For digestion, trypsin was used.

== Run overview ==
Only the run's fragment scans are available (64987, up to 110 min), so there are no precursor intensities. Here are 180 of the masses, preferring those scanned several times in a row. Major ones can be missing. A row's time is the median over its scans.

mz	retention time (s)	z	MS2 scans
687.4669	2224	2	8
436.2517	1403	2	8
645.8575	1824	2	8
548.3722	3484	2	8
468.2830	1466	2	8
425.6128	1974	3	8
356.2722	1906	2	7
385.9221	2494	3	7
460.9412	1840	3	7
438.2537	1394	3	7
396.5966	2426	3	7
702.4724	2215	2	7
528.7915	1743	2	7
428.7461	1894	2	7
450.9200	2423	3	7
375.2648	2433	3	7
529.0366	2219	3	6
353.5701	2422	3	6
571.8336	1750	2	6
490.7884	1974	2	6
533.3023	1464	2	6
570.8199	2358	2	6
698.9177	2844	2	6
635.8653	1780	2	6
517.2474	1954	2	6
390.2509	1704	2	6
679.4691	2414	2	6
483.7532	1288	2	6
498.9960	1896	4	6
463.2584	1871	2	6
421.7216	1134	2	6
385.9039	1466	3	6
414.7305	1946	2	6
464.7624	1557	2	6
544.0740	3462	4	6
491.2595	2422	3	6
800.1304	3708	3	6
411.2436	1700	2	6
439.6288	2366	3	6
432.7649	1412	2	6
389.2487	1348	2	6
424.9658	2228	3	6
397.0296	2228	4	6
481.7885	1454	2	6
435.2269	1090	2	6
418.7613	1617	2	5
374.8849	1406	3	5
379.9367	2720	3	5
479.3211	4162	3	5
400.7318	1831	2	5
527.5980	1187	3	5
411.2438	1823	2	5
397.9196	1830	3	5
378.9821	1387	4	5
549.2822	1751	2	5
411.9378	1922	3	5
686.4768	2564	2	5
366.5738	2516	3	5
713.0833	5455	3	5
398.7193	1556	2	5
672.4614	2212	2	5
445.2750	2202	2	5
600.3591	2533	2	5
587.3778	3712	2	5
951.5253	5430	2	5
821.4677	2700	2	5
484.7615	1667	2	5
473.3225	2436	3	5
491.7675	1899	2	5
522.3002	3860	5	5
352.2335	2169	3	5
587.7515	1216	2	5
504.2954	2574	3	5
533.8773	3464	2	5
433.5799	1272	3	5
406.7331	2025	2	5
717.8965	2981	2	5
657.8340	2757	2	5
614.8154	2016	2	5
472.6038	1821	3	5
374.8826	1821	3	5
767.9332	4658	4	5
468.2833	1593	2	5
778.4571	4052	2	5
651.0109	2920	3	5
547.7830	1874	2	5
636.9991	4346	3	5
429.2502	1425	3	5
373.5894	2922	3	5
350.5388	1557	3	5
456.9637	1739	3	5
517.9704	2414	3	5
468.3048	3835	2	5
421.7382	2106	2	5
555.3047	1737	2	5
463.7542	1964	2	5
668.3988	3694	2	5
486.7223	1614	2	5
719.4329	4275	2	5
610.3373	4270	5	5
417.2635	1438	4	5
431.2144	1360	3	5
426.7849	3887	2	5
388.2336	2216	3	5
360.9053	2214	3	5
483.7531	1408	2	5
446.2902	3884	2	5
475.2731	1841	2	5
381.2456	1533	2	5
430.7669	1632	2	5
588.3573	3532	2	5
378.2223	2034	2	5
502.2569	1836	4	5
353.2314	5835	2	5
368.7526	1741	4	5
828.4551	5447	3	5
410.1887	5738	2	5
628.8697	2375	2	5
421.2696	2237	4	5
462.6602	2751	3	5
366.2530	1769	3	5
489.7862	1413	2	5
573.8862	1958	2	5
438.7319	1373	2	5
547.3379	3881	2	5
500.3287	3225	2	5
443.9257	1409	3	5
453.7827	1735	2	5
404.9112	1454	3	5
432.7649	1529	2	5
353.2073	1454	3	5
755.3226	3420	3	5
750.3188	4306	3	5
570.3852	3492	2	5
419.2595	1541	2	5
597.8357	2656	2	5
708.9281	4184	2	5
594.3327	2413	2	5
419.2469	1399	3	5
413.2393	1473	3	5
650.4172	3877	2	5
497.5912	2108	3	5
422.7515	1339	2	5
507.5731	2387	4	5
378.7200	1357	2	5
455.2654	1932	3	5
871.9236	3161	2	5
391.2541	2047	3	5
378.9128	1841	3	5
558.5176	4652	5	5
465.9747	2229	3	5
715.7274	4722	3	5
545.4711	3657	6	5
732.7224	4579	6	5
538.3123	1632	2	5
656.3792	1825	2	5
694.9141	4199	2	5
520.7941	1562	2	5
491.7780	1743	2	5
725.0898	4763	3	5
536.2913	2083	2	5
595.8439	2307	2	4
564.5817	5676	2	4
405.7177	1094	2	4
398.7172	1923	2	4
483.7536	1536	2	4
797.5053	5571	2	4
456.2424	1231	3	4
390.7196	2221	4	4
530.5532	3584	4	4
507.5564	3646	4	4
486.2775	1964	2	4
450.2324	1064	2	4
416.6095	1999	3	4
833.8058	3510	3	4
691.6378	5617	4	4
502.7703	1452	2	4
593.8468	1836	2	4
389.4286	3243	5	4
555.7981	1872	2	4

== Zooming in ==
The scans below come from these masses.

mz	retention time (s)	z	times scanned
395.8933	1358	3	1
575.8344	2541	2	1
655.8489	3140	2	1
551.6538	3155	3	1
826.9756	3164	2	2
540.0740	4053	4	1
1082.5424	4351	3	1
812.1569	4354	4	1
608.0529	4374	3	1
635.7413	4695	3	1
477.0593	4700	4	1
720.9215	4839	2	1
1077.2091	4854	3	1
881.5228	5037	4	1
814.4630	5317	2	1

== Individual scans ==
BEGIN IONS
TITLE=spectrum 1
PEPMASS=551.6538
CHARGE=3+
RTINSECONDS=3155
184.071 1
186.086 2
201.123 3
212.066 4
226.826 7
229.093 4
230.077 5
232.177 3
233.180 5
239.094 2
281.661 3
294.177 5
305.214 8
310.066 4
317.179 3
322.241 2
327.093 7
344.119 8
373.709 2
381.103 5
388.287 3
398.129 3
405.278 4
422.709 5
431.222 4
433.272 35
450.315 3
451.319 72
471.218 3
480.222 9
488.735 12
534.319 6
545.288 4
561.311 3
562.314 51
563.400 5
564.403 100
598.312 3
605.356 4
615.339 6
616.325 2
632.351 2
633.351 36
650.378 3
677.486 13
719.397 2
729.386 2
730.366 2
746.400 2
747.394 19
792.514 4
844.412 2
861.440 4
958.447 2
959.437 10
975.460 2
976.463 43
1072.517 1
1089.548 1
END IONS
Peak assignments: y2 = 564.40 | y1 = 451.32 | b2 = 562.31 | b6 = 976.46 | b3 = 633.35 | b1 = 433.27 | b4 = 747.39 | y3 = 677.49 | b6-NH3 = 959.44 | cleaved tag = 305.21 | int(NND) = 344.12 | b3-H2O = 615.34 | a2 = 534.32 | int(ND) = 230.08 | a3 = 605.36 | b2-NH3 = 545.29 | int(NN) = 229.09 | y4 = 792.51 | b5 = 861.44 | a1 = 405.28 | a4 = 719.40 | b4-NH3 = 730.37 | b5-NH3 = 844.41 | b3-NH3 = 616.33 | int(AN) = 186.09 | b4-H2O = 729.39 | b6-H2O = 958.45 | b7 = 1089.55 | b7-NH3 = 1072.52
Assignment: (tmtpro)-QEANNDILK(tmtpro)
Conf.: secure
Could also be: none

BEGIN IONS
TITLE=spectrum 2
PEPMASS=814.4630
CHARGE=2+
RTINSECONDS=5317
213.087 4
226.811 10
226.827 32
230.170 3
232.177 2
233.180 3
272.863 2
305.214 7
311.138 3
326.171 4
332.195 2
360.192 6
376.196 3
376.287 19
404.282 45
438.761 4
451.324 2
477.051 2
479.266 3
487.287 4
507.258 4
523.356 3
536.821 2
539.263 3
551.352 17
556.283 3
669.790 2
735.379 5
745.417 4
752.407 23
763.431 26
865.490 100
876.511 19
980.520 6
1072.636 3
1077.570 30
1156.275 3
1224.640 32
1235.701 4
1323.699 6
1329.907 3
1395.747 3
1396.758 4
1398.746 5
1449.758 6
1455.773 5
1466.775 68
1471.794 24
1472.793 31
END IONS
Peak assignments: y7 = 865.49 | b1 = 404.28 | y10 = 1224.64 | y9 = 1077.57 | b4 = 763.43 | y6 = 752.41 | b5 = 876.51 | a1 = 376.29 | b2 = 551.35 | cleaved tag = 305.21 | int(PVY) = 360.19 | y8 = 980.52 | y6-NH3 = 735.38 | int(PVYF) = 507.26 | b8 = 1235.70 | int(PD) = 213.09 | int(PDI) = 326.17 | b4-H2O = 745.42 | a2 = 523.36 | y3-NH3 = 376.20 | y4 = 556.28 | y4-NH3 = 539.26 | b7 = 1072.64 | int(YF) = 311.14
Assignment: (tmtpro)-VFPDIPVYFAR
Conf.: secure
Could also be: none

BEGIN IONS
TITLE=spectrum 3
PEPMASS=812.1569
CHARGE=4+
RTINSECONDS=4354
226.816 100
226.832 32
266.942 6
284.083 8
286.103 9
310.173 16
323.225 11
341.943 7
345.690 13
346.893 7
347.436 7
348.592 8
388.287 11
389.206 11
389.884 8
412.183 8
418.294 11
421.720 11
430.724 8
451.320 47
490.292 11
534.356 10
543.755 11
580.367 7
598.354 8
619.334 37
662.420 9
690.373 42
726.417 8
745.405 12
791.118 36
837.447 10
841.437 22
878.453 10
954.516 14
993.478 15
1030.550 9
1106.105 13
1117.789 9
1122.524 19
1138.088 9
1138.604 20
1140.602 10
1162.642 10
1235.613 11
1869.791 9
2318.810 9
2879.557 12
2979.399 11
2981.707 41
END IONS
Peak assignments: y1 = 451.32 | b4 = 690.37 | b3 = 619.33 | y4 = 841.44 | b8 = 1122.52 | b7 = 993.48 | y5 = 954.52 | b9 = 1235.61 | b2 = 490.29 | b6 = 878.45 | y2-CH4SO = 534.36 | y2 = 598.35 | y3 = 726.42
Assignment: (tmtpro)-NAEASTDELNDSLNLASNQLDQM(ox)K(tmtpro)
Conf.: secure
Could also be: none

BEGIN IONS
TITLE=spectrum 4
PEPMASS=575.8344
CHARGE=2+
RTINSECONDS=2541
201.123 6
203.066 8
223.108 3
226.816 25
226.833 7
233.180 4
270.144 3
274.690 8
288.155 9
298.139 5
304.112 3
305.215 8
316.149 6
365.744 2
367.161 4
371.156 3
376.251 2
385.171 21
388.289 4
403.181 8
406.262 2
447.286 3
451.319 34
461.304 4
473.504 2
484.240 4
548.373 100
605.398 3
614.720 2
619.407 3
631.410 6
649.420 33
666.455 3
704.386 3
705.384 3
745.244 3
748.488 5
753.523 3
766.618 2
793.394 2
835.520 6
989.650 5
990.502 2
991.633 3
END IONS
Peak assignments: y2 = 548.37 | y1 = 451.32 | y3 = 649.42 | b4-H2O = 385.17 | a3 = 288.16 | cleaved tag = 305.22 | b4 = 403.18 | b2 = 203.07 | b3 = 316.15 | y3-H2O = 631.41 | int(IS) = 201.12 | y5 = 835.52 | b3-H2O = 298.14 | y4 = 748.49 | b5-H2O = 484.24 | y4-H2O²⁺ = 365.74
Assignment: SDISVTPK(tmtpro)
Conf.: secure
Could also be: none

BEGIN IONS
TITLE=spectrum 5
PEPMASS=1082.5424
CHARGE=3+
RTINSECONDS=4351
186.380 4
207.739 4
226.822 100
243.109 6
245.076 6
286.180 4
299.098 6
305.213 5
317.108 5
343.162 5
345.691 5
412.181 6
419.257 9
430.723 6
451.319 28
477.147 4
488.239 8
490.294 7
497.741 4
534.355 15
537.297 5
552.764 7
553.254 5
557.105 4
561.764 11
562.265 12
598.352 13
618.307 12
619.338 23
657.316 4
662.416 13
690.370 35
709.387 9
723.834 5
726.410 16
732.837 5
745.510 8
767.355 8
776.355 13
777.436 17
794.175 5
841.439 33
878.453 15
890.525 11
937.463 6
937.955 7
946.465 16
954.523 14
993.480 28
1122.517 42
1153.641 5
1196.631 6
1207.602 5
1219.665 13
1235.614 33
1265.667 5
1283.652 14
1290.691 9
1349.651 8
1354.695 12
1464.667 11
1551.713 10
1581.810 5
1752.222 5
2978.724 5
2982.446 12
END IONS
The same neutral mass as scan 3, at another charge and at about the same time. Recurring here: scan 3's b7, b8, b9, y1, y2, y3, y4 and y5.
Peak assignments: b8 = 1122.52 | b4 = 690.37 | y4 = 841.44 | b9 = 1235.61 | y1 = 451.32 | b7 = 993.48 | b3 = 619.34 | y4-CH4SO = 777.44 | y3 = 726.41 | b6 = 878.45 | y2-CH4SO = 534.36 | y5 = 954.52 | y8 = 1283.65 | y3-CH4SO = 662.42 | y8-CH4SO = 1219.67 | y2 = 598.35 | y9 = 1354.70 | b11 = 1464.67 | y5-CH4SO = 890.53 | b12 = 1551.71 | y3-NH3 = 709.39 | y9-CH4SO = 1290.69 | b1 = 419.26 | b10 = 1349.65 | b2 = 490.29 | int(NDS-H2O) = 299.10 | int(NQ) = 243.11 | y7 = 1196.63 | int(DE) = 245.08 | int(NDS) = 317.11 | cleaved tag = 305.21 | y11 = 1581.81 | y8-H2O = 1265.67 | int(LND) = 343.16
Assignment: (tmtpro)-NAEASTDELNDSLNLASNQLDQM(ox)K(tmtpro)
Conf.: secure
Could also be: none

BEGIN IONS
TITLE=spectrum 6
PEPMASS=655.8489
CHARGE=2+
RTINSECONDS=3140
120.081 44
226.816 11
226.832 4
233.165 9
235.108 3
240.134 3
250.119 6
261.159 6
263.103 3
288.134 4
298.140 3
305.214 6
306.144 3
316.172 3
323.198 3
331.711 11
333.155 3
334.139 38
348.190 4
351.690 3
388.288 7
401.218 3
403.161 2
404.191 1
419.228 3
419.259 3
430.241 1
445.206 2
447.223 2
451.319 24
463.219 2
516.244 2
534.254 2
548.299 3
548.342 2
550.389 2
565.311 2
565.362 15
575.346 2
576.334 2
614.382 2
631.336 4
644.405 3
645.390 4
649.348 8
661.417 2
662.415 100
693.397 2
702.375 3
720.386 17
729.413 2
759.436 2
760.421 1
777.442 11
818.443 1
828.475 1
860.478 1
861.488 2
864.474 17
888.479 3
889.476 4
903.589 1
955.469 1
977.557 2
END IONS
Peak assignments: y3 = 662.42 | Imm-F = 120.08 | b3 = 334.14 | y1 = 451.32 | y5 = 864.47 | y2 = 565.36 | y4 = 777.44 | int(FL-CO) = 233.17 | int(FL) = 261.16 | cleaved tag = 305.21 | y3-NH3 = 645.39 | int(FLS) = 348.19 | a4 = 419.23 | int(DF) = 263.10 | int(DF-CO) = 235.11 | y3-H2O = 644.41 | a3 = 306.14 | int(DFLS) = 463.22 | y6 = 977.56 | b4 = 447.22 | b5-H2O = 516.24 | y4-H2O = 759.44 | b5 = 534.25 | y4-NH3 = 760.42
Assignment: ADFLSDPNK(tmtpro)
Conf.: secure
Could also be: none

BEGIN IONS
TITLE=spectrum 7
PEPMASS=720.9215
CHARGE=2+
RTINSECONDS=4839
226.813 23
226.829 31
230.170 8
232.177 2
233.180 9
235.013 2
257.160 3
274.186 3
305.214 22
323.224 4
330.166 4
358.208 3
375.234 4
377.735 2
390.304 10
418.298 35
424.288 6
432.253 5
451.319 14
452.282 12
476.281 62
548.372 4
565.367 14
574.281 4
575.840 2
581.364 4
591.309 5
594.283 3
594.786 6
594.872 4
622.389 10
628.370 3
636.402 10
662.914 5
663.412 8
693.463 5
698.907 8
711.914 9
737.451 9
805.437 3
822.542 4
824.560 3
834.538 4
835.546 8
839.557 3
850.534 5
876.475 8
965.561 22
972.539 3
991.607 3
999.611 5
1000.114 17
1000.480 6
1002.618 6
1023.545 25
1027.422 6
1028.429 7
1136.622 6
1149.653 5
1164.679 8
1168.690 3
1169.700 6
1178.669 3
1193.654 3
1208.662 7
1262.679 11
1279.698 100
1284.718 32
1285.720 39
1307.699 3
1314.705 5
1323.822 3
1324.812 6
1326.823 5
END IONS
Peak assignments: y4 = 476.28 | b1 = 418.30 | y9 = 1023.55 | b6 = 965.56 | cleaved tag = 305.21 | b2 = 565.37 | b3 = 636.40 | a1 = 390.30 | b4 = 737.45 | precursor-H2O²⁺ = 711.91 | y8 = 876.48 | y5 = 591.31 | b8-H2O = 1149.65 | b5 = 850.53 | int(TLD) = 330.17 | y3 = 375.23 | y5-NH3 = 574.28 | a5 = 822.54 | y2-NH3 = 257.16 | y3-NH3 = 358.21 | y7 = 805.44 | y2 = 274.19
Assignment: (tmtpro)-LFATLDTTVR
Conf.: secure
Could also be: none

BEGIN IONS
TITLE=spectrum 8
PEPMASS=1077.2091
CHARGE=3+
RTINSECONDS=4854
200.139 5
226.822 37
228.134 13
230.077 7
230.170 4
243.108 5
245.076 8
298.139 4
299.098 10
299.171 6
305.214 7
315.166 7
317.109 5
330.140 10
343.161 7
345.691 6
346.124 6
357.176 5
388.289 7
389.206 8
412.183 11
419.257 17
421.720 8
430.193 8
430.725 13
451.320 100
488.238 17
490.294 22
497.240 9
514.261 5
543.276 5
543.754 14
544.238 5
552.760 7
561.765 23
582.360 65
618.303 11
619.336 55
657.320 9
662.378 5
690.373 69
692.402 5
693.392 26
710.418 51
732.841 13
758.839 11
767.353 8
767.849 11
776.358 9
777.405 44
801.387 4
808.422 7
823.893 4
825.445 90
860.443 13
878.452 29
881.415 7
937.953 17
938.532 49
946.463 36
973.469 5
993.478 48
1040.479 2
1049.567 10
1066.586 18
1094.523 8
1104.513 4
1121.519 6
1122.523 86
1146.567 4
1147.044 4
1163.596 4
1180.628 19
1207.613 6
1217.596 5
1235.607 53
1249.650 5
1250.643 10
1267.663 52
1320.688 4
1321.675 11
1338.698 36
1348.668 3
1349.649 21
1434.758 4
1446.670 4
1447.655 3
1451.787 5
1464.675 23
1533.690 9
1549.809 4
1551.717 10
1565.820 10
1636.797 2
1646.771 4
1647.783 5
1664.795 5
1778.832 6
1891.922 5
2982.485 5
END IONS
Against scan 3, this peptide measures about 15.99 Da lighter. The peaks in common include scan 3's b2, b3, b4, b6, b7, b8, b9 and y1. Shifted by that mass: that scan's y2 to 582.36, y3 to 710.42, y4 to 825.45, y5 to 938.53.
Peak assignments: y1 = 451.32 | y4 = 825.45 | b8 = 1122.52 | b4 = 690.37 | y2 = 582.36 | b3 = 619.34 | b9 = 1235.61 | y8 = 1267.66 | y3 = 710.42 | y5 = 938.53 | b7 = 993.48 | b5 = 777.41 | y9 = 1338.70 | b6 = 878.45 | y3-NH3 = 693.39 | b11 = 1464.68 | b2 = 490.29 | b10 = 1349.65 | y7 = 1180.63 | y6 = 1066.59 | b1 = 419.26 | b6-H2O = 860.44 | int(LN) = 228.13 | y9-NH3 = 1321.68 | y6-NH3 = 1049.57 | int(NDS-H2O) = 299.10 | b12 = 1551.72 | y11 = 1565.82 | y8-NH3 = 1250.64 | int(SNQ) = 330.14 | b12-H2O = 1533.69 | int(DE) = 245.08 | a8 = 1094.52 | int(LNDS) = 430.19 | cleaved tag = 305.21 | int(SLN) = 315.17 | y4-NH3 = 808.42 | int(LND) = 343.16 | int(ND) = 230.08 | int(TDE) = 346.12 | int(NLA) = 299.17 | a9 = 1207.61 | b14 = 1778.83 | int(NDS) = 317.11 | b9-H2O = 1217.60 | b13 = 1664.80 | int(NQ) = 243.11 | int(ELN) = 357.18 | a4 = 662.38 | y8-H2O = 1249.65 | b15 = 1891.92 | y10 = 1451.79 | b13-H2O isotope = 1647.78 | int(LN-CO) = 200.14 | b11-H2O = 1446.67 | y9-H2O = 1320.69 | y7-NH3 = 1163.60 | b8-H2O = 1104.51 | y10-NH3 = 1434.76 | b13-H2O = 1646.77 | b11-NH3 = 1447.66 | a13 = 1636.80
Assignment: (tmtpro)-NAEASTDELNDSLNLASNQLDQMK(tmtpro)
Conf.: secure
Could also be: none

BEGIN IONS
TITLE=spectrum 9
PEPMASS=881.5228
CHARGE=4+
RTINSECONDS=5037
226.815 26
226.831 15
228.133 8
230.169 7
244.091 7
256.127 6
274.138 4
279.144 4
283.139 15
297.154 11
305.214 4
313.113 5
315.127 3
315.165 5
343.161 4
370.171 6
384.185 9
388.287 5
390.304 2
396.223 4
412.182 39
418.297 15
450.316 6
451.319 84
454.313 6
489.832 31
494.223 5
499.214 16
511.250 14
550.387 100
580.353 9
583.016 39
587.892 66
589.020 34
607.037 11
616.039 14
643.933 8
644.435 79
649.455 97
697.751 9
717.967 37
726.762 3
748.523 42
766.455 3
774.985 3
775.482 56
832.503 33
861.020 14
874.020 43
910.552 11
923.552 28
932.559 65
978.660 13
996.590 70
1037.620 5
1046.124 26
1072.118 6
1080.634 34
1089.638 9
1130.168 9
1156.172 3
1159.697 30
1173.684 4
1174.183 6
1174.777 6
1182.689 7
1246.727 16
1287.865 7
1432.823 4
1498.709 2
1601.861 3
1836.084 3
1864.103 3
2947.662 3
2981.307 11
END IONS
Peak assignments: y2 = 550.39 | y3 = 649.46 | y1 = 451.32 | b7²⁺ = 644.44 | b13²⁺ = 996.59 | b6²⁺ = 587.89 | b12²⁺ = 932.56 | b9²⁺ = 775.48 | b11-H2O²⁺ = 874.02 | y4 = 748.52 | int(PANE) = 412.18 | b8²⁺ = 717.97 | b15-H2O²⁺ = 1080.63 | b10²⁺ = 832.50 | b4²⁺ = 489.83 | y8 = 1159.70 | b12-H2O²⁺ = 923.55 | b14²⁺ = 1046.12 | y9 = 1246.73 | b1 = 418.30 | int(PAN) = 283.14 | int(PANEV) = 511.25 | b4 = 978.66 | int(NTV-H2O) = 297.15 | b15²⁺ = 1089.64 | b16-H2O²⁺ = 1130.17 | y8²⁺ = 580.35 | int(VQ) = 228.13 | b17²⁺ = 1182.69 | int(NE) = 244.09 | b7 = 1287.87 | b6 = 1174.78 | int(SPAN) = 370.17 | b17-NH3²⁺ = 1174.18 | int(SPA) = 256.13 | b3²⁺ = 454.31 | b14-NH3²⁺ = 1037.62 | int(NTV) = 315.17 | int(NEV) = 343.16 | int(SVS) = 274.14 | y11 = 1432.82 | cleaved tag = 305.21 | b17-H2O²⁺ = 1173.68 | y12²⁺ = 766.46 | int(ANE) = 315.13 | b12 = 1864.10 | a1 = 390.30
Assignment: (tmtpro)-IGK(tmtpro)APVIFDNTVQVSVSPANEVVVK(tmtpro)
Conf.: secure
Could also be: none

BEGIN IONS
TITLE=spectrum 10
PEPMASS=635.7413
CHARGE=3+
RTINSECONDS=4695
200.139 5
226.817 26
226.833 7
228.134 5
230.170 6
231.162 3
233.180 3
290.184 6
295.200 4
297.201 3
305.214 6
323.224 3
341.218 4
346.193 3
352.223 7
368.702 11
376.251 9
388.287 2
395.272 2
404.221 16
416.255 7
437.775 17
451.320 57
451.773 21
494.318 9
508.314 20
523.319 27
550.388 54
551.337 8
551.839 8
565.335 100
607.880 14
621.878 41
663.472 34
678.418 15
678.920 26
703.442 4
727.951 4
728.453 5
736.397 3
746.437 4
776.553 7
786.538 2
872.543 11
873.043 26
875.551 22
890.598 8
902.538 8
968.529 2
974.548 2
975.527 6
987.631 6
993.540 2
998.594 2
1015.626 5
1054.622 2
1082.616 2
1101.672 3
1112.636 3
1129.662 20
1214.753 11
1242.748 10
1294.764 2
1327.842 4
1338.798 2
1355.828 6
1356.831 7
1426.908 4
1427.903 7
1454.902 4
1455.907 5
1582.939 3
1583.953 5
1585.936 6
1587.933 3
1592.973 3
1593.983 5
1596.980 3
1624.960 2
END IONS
Peak assignments: b7²⁺ = 565.34 | y1 = 451.32 | y2 = 550.39 | b8²⁺ = 621.88 | y3 = 663.47 | b5²⁺ = 451.77 | b7 = 1129.66 | b6²⁺ = 508.31 | b9²⁺ = 678.42 | a8 = 1214.75 | b8 = 1242.75 | b5 = 902.54 | y5 = 890.60 | y4 = 776.55 | b4²⁺ = 416.26 | b9 isotope = 1356.83 | b3²⁺ = 352.22 | b9 = 1355.83 | cleaved tag = 305.21 | a6 = 987.63 | int(IN) = 228.13 | b10 isotope = 1455.91 | int(IN-CO) = 200.14 | b10²⁺ isotope = 728.45 | b6 = 1015.63 | b10 = 1454.90 | b10²⁺ = 727.95 | a9 = 1327.84 | a10 = 1426.91 | b3 = 703.44 | int(INI) = 341.22 | b1²⁺ = 231.16 | a7 = 1101.67 | b7-NH3 = 1112.64 | b6-NH3 = 998.59 | b9-NH3 = 1338.80
Assignment: (tmtpro)-RIEQAINILVK(tmtpro)
Conf.: secure
Could also be: none

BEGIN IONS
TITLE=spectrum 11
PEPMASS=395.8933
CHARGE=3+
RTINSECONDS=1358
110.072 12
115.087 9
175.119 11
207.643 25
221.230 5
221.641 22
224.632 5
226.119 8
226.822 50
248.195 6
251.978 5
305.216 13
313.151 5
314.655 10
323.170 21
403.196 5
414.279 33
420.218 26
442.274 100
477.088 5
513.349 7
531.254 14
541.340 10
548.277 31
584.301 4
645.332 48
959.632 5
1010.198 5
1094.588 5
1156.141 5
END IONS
Peak assignments: b1 = 442.27 | y6 = 645.33 | a1 = 414.28 | y5 = 548.28 | y4 = 420.22 | b1²⁺ = 221.64 | y6²⁺ = 323.17 | y5-NH3 = 531.25 | cleaved tag = 305.22 | Imm-H = 110.07 | y1 = 175.12 | b2 = 541.34 | y6-NH3²⁺ = 314.66 | int(PQ) = 226.12 | a2 = 513.35 | int(PQS) = 313.15 | y4-NH3 = 403.20
Assignment: (tmtpro)-HVPQSGTR
Conf.: secure
Could also be: none

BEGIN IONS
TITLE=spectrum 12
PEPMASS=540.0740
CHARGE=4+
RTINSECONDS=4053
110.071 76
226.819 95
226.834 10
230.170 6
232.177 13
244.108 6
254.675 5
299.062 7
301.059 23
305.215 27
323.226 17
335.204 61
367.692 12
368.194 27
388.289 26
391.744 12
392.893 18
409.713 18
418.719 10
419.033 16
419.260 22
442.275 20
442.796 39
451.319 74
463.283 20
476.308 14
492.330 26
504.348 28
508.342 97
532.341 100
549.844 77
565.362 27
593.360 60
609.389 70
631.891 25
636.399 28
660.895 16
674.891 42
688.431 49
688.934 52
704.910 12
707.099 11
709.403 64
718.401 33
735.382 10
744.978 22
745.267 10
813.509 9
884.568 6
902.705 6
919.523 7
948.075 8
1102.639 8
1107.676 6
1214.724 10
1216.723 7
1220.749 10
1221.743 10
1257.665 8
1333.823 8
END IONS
Peak assignments: y2 = 508.34 | b4²⁺ = 549.84 | y1 = 451.32 | y3 = 609.39 | b7-H2O²⁺ = 709.40 | b5²⁺ = 593.36 | b6²⁺ = 674.89 | b2²⁺ = 442.80 | b7²⁺ = 718.40 | cleaved tag = 305.22 | b3²⁺ = 492.33 | y2²⁺ = 254.68
Assignment: (tmtpro)-FK(tmtpro)VDSYSITGK(tmtpro)
Conf.: secure
Could also be: none

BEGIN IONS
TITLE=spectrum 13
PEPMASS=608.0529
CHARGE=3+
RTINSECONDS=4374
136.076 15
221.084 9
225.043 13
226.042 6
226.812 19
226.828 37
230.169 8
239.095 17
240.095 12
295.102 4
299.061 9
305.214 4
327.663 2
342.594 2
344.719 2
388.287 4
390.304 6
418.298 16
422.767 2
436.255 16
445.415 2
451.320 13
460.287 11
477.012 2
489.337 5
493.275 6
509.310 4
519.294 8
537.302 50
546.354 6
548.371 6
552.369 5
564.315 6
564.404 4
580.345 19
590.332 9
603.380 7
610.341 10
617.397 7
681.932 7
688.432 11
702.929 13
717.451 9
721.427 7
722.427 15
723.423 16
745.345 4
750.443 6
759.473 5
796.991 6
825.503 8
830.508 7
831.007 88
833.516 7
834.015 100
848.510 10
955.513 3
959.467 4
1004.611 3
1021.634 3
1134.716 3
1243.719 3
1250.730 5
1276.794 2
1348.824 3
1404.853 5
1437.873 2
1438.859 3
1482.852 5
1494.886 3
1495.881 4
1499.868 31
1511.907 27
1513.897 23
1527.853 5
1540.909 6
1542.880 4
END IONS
Peak assignments: b1 = 418.30 | y11²⁺ = 702.93 | y4 = 460.29 | b5 = 688.43 | b9²⁺ = 717.45 | b4 = 617.40 | b8²⁺ = 681.93 | y8²⁺ = 603.38 | b3 = 546.35 | a1 = 390.30 | y11 = 1404.85 | cleaved tag = 305.21 | y7 = 1134.72 | y6 = 1021.63 | y6-NH3 = 1004.61 | y9 = 1276.79
Assignment: (tmtpro)-LGAAAIK(tmtpro)EAITR
Conf.: probable
Could also be: none

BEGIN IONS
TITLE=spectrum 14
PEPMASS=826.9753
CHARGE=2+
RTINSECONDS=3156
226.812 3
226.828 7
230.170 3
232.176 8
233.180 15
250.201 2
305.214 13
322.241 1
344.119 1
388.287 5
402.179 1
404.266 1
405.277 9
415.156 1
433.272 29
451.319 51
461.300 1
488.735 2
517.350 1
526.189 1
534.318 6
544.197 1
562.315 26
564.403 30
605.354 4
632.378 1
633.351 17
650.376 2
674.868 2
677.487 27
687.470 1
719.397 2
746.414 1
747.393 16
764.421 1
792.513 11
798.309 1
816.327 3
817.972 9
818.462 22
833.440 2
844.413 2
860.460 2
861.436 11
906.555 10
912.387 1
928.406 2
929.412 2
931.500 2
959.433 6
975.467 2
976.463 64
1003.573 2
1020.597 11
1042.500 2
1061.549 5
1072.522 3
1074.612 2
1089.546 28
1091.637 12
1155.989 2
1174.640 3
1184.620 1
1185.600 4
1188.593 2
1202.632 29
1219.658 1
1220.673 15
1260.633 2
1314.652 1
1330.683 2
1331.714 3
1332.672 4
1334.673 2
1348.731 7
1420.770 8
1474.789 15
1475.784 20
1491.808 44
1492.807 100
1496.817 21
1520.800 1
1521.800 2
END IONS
The same neutral mass as scan 1, at another charge and at about the same time. Shared peaks include that scan's b4, b5, b6, b7, y1, y2, y3 and y4.
Peak assignments: b6 = 976.46 | y1 = 451.32 | y2 = 564.40 | b1 = 433.27 | b8 = 1202.63 | b7 = 1089.55 | y3 = 677.49 | b2 = 562.32 | precursor-NH3²⁺ = 818.46 | b3 = 633.35 | b4 = 747.39 | y8 = 1220.67 | cleaved tag = 305.21 | y7 = 1091.64 | y6 = 1020.60 | b5 = 861.44 | y4 = 792.51 | y5 = 906.56 | precursor-H2O²⁺ = 817.97 | a1 = 405.28 | a2 = 534.32 | b6-NH3 = 959.43 | a7 = 1061.55 | b8-NH3 = 1185.60 | a3 = 605.35 | a8 = 1174.64 | b7-NH3 = 1072.52 | a5 = 833.44 | a4 = 719.40 | y6-NH3 = 1003.57 | y7-NH3 = 1074.61 | b5-NH3 = 844.41 | b8-H2O = 1184.62 | int(ANND) = 415.16 | int(NND) = 344.12
Assignment: (tmtpro)-QEANNDILK(tmtpro)
Conf.: secure
Could also be: none

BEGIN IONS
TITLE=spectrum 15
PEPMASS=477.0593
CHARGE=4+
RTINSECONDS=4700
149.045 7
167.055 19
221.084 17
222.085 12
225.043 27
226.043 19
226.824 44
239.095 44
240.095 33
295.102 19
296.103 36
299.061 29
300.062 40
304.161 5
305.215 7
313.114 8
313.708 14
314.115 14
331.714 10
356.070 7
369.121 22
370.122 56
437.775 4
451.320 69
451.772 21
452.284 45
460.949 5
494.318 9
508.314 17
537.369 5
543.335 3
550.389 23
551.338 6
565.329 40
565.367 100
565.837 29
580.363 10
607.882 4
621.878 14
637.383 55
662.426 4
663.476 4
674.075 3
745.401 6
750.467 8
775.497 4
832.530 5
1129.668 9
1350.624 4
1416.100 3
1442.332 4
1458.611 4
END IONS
Same neutral mass as scan 10, in a different charge state and at about the same time. Shared peaks include that scan's b5²⁺, b6²⁺, b7, b7²⁺, b8²⁺, y1, y2 and y3.
Peak assignments: y1 = 451.32 | b7²⁺ = 565.33 | y2 = 550.39 | b5²⁺ = 451.77 | b6²⁺ = 508.31 | b8²⁺ = 621.88 | b7 = 1129.67 | cleaved tag = 305.22 | y3 = 663.48
Assignment: (tmtpro)-RIEQAINILVK(tmtpro)
Conf.: secure
Could also be: none

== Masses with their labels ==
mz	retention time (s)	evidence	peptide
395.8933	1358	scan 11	(tmtpro)-HVPQSGTR
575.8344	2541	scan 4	SDISVTPK(tmtpro)
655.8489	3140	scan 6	ADFLSDPNK(tmtpro)
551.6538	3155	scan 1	(tmtpro)-QEANNDILK(tmtpro)
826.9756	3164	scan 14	(tmtpro)-QEANNDILK(tmtpro)
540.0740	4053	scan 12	(tmtpro)-FK(tmtpro)VDSYSITGK(tmtpro)
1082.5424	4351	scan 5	(tmtpro)-NAEASTDELNDSLNLASNQLDQM(ox)K(tmtpro)
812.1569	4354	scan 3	(tmtpro)-NAEASTDELNDSLNLASNQLDQM(ox)K(tmtpro)
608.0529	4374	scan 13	(tmtpro)-LGAAAIK(tmtpro)EAITR
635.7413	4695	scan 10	(tmtpro)-RIEQAINILVK(tmtpro)
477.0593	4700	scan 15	(tmtpro)-RIEQAINILVK(tmtpro)
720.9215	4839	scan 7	(tmtpro)-LFATLDTTVR
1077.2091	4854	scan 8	(tmtpro)-NAEASTDELNDSLNLASNQLDQMK(tmtpro)
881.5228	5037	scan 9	(tmtpro)-IGK(tmtpro)APVIFDNTVQVSVSPANEVVVK(tmtpro)
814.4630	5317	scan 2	(tmtpro)-VFPDIPVYFAR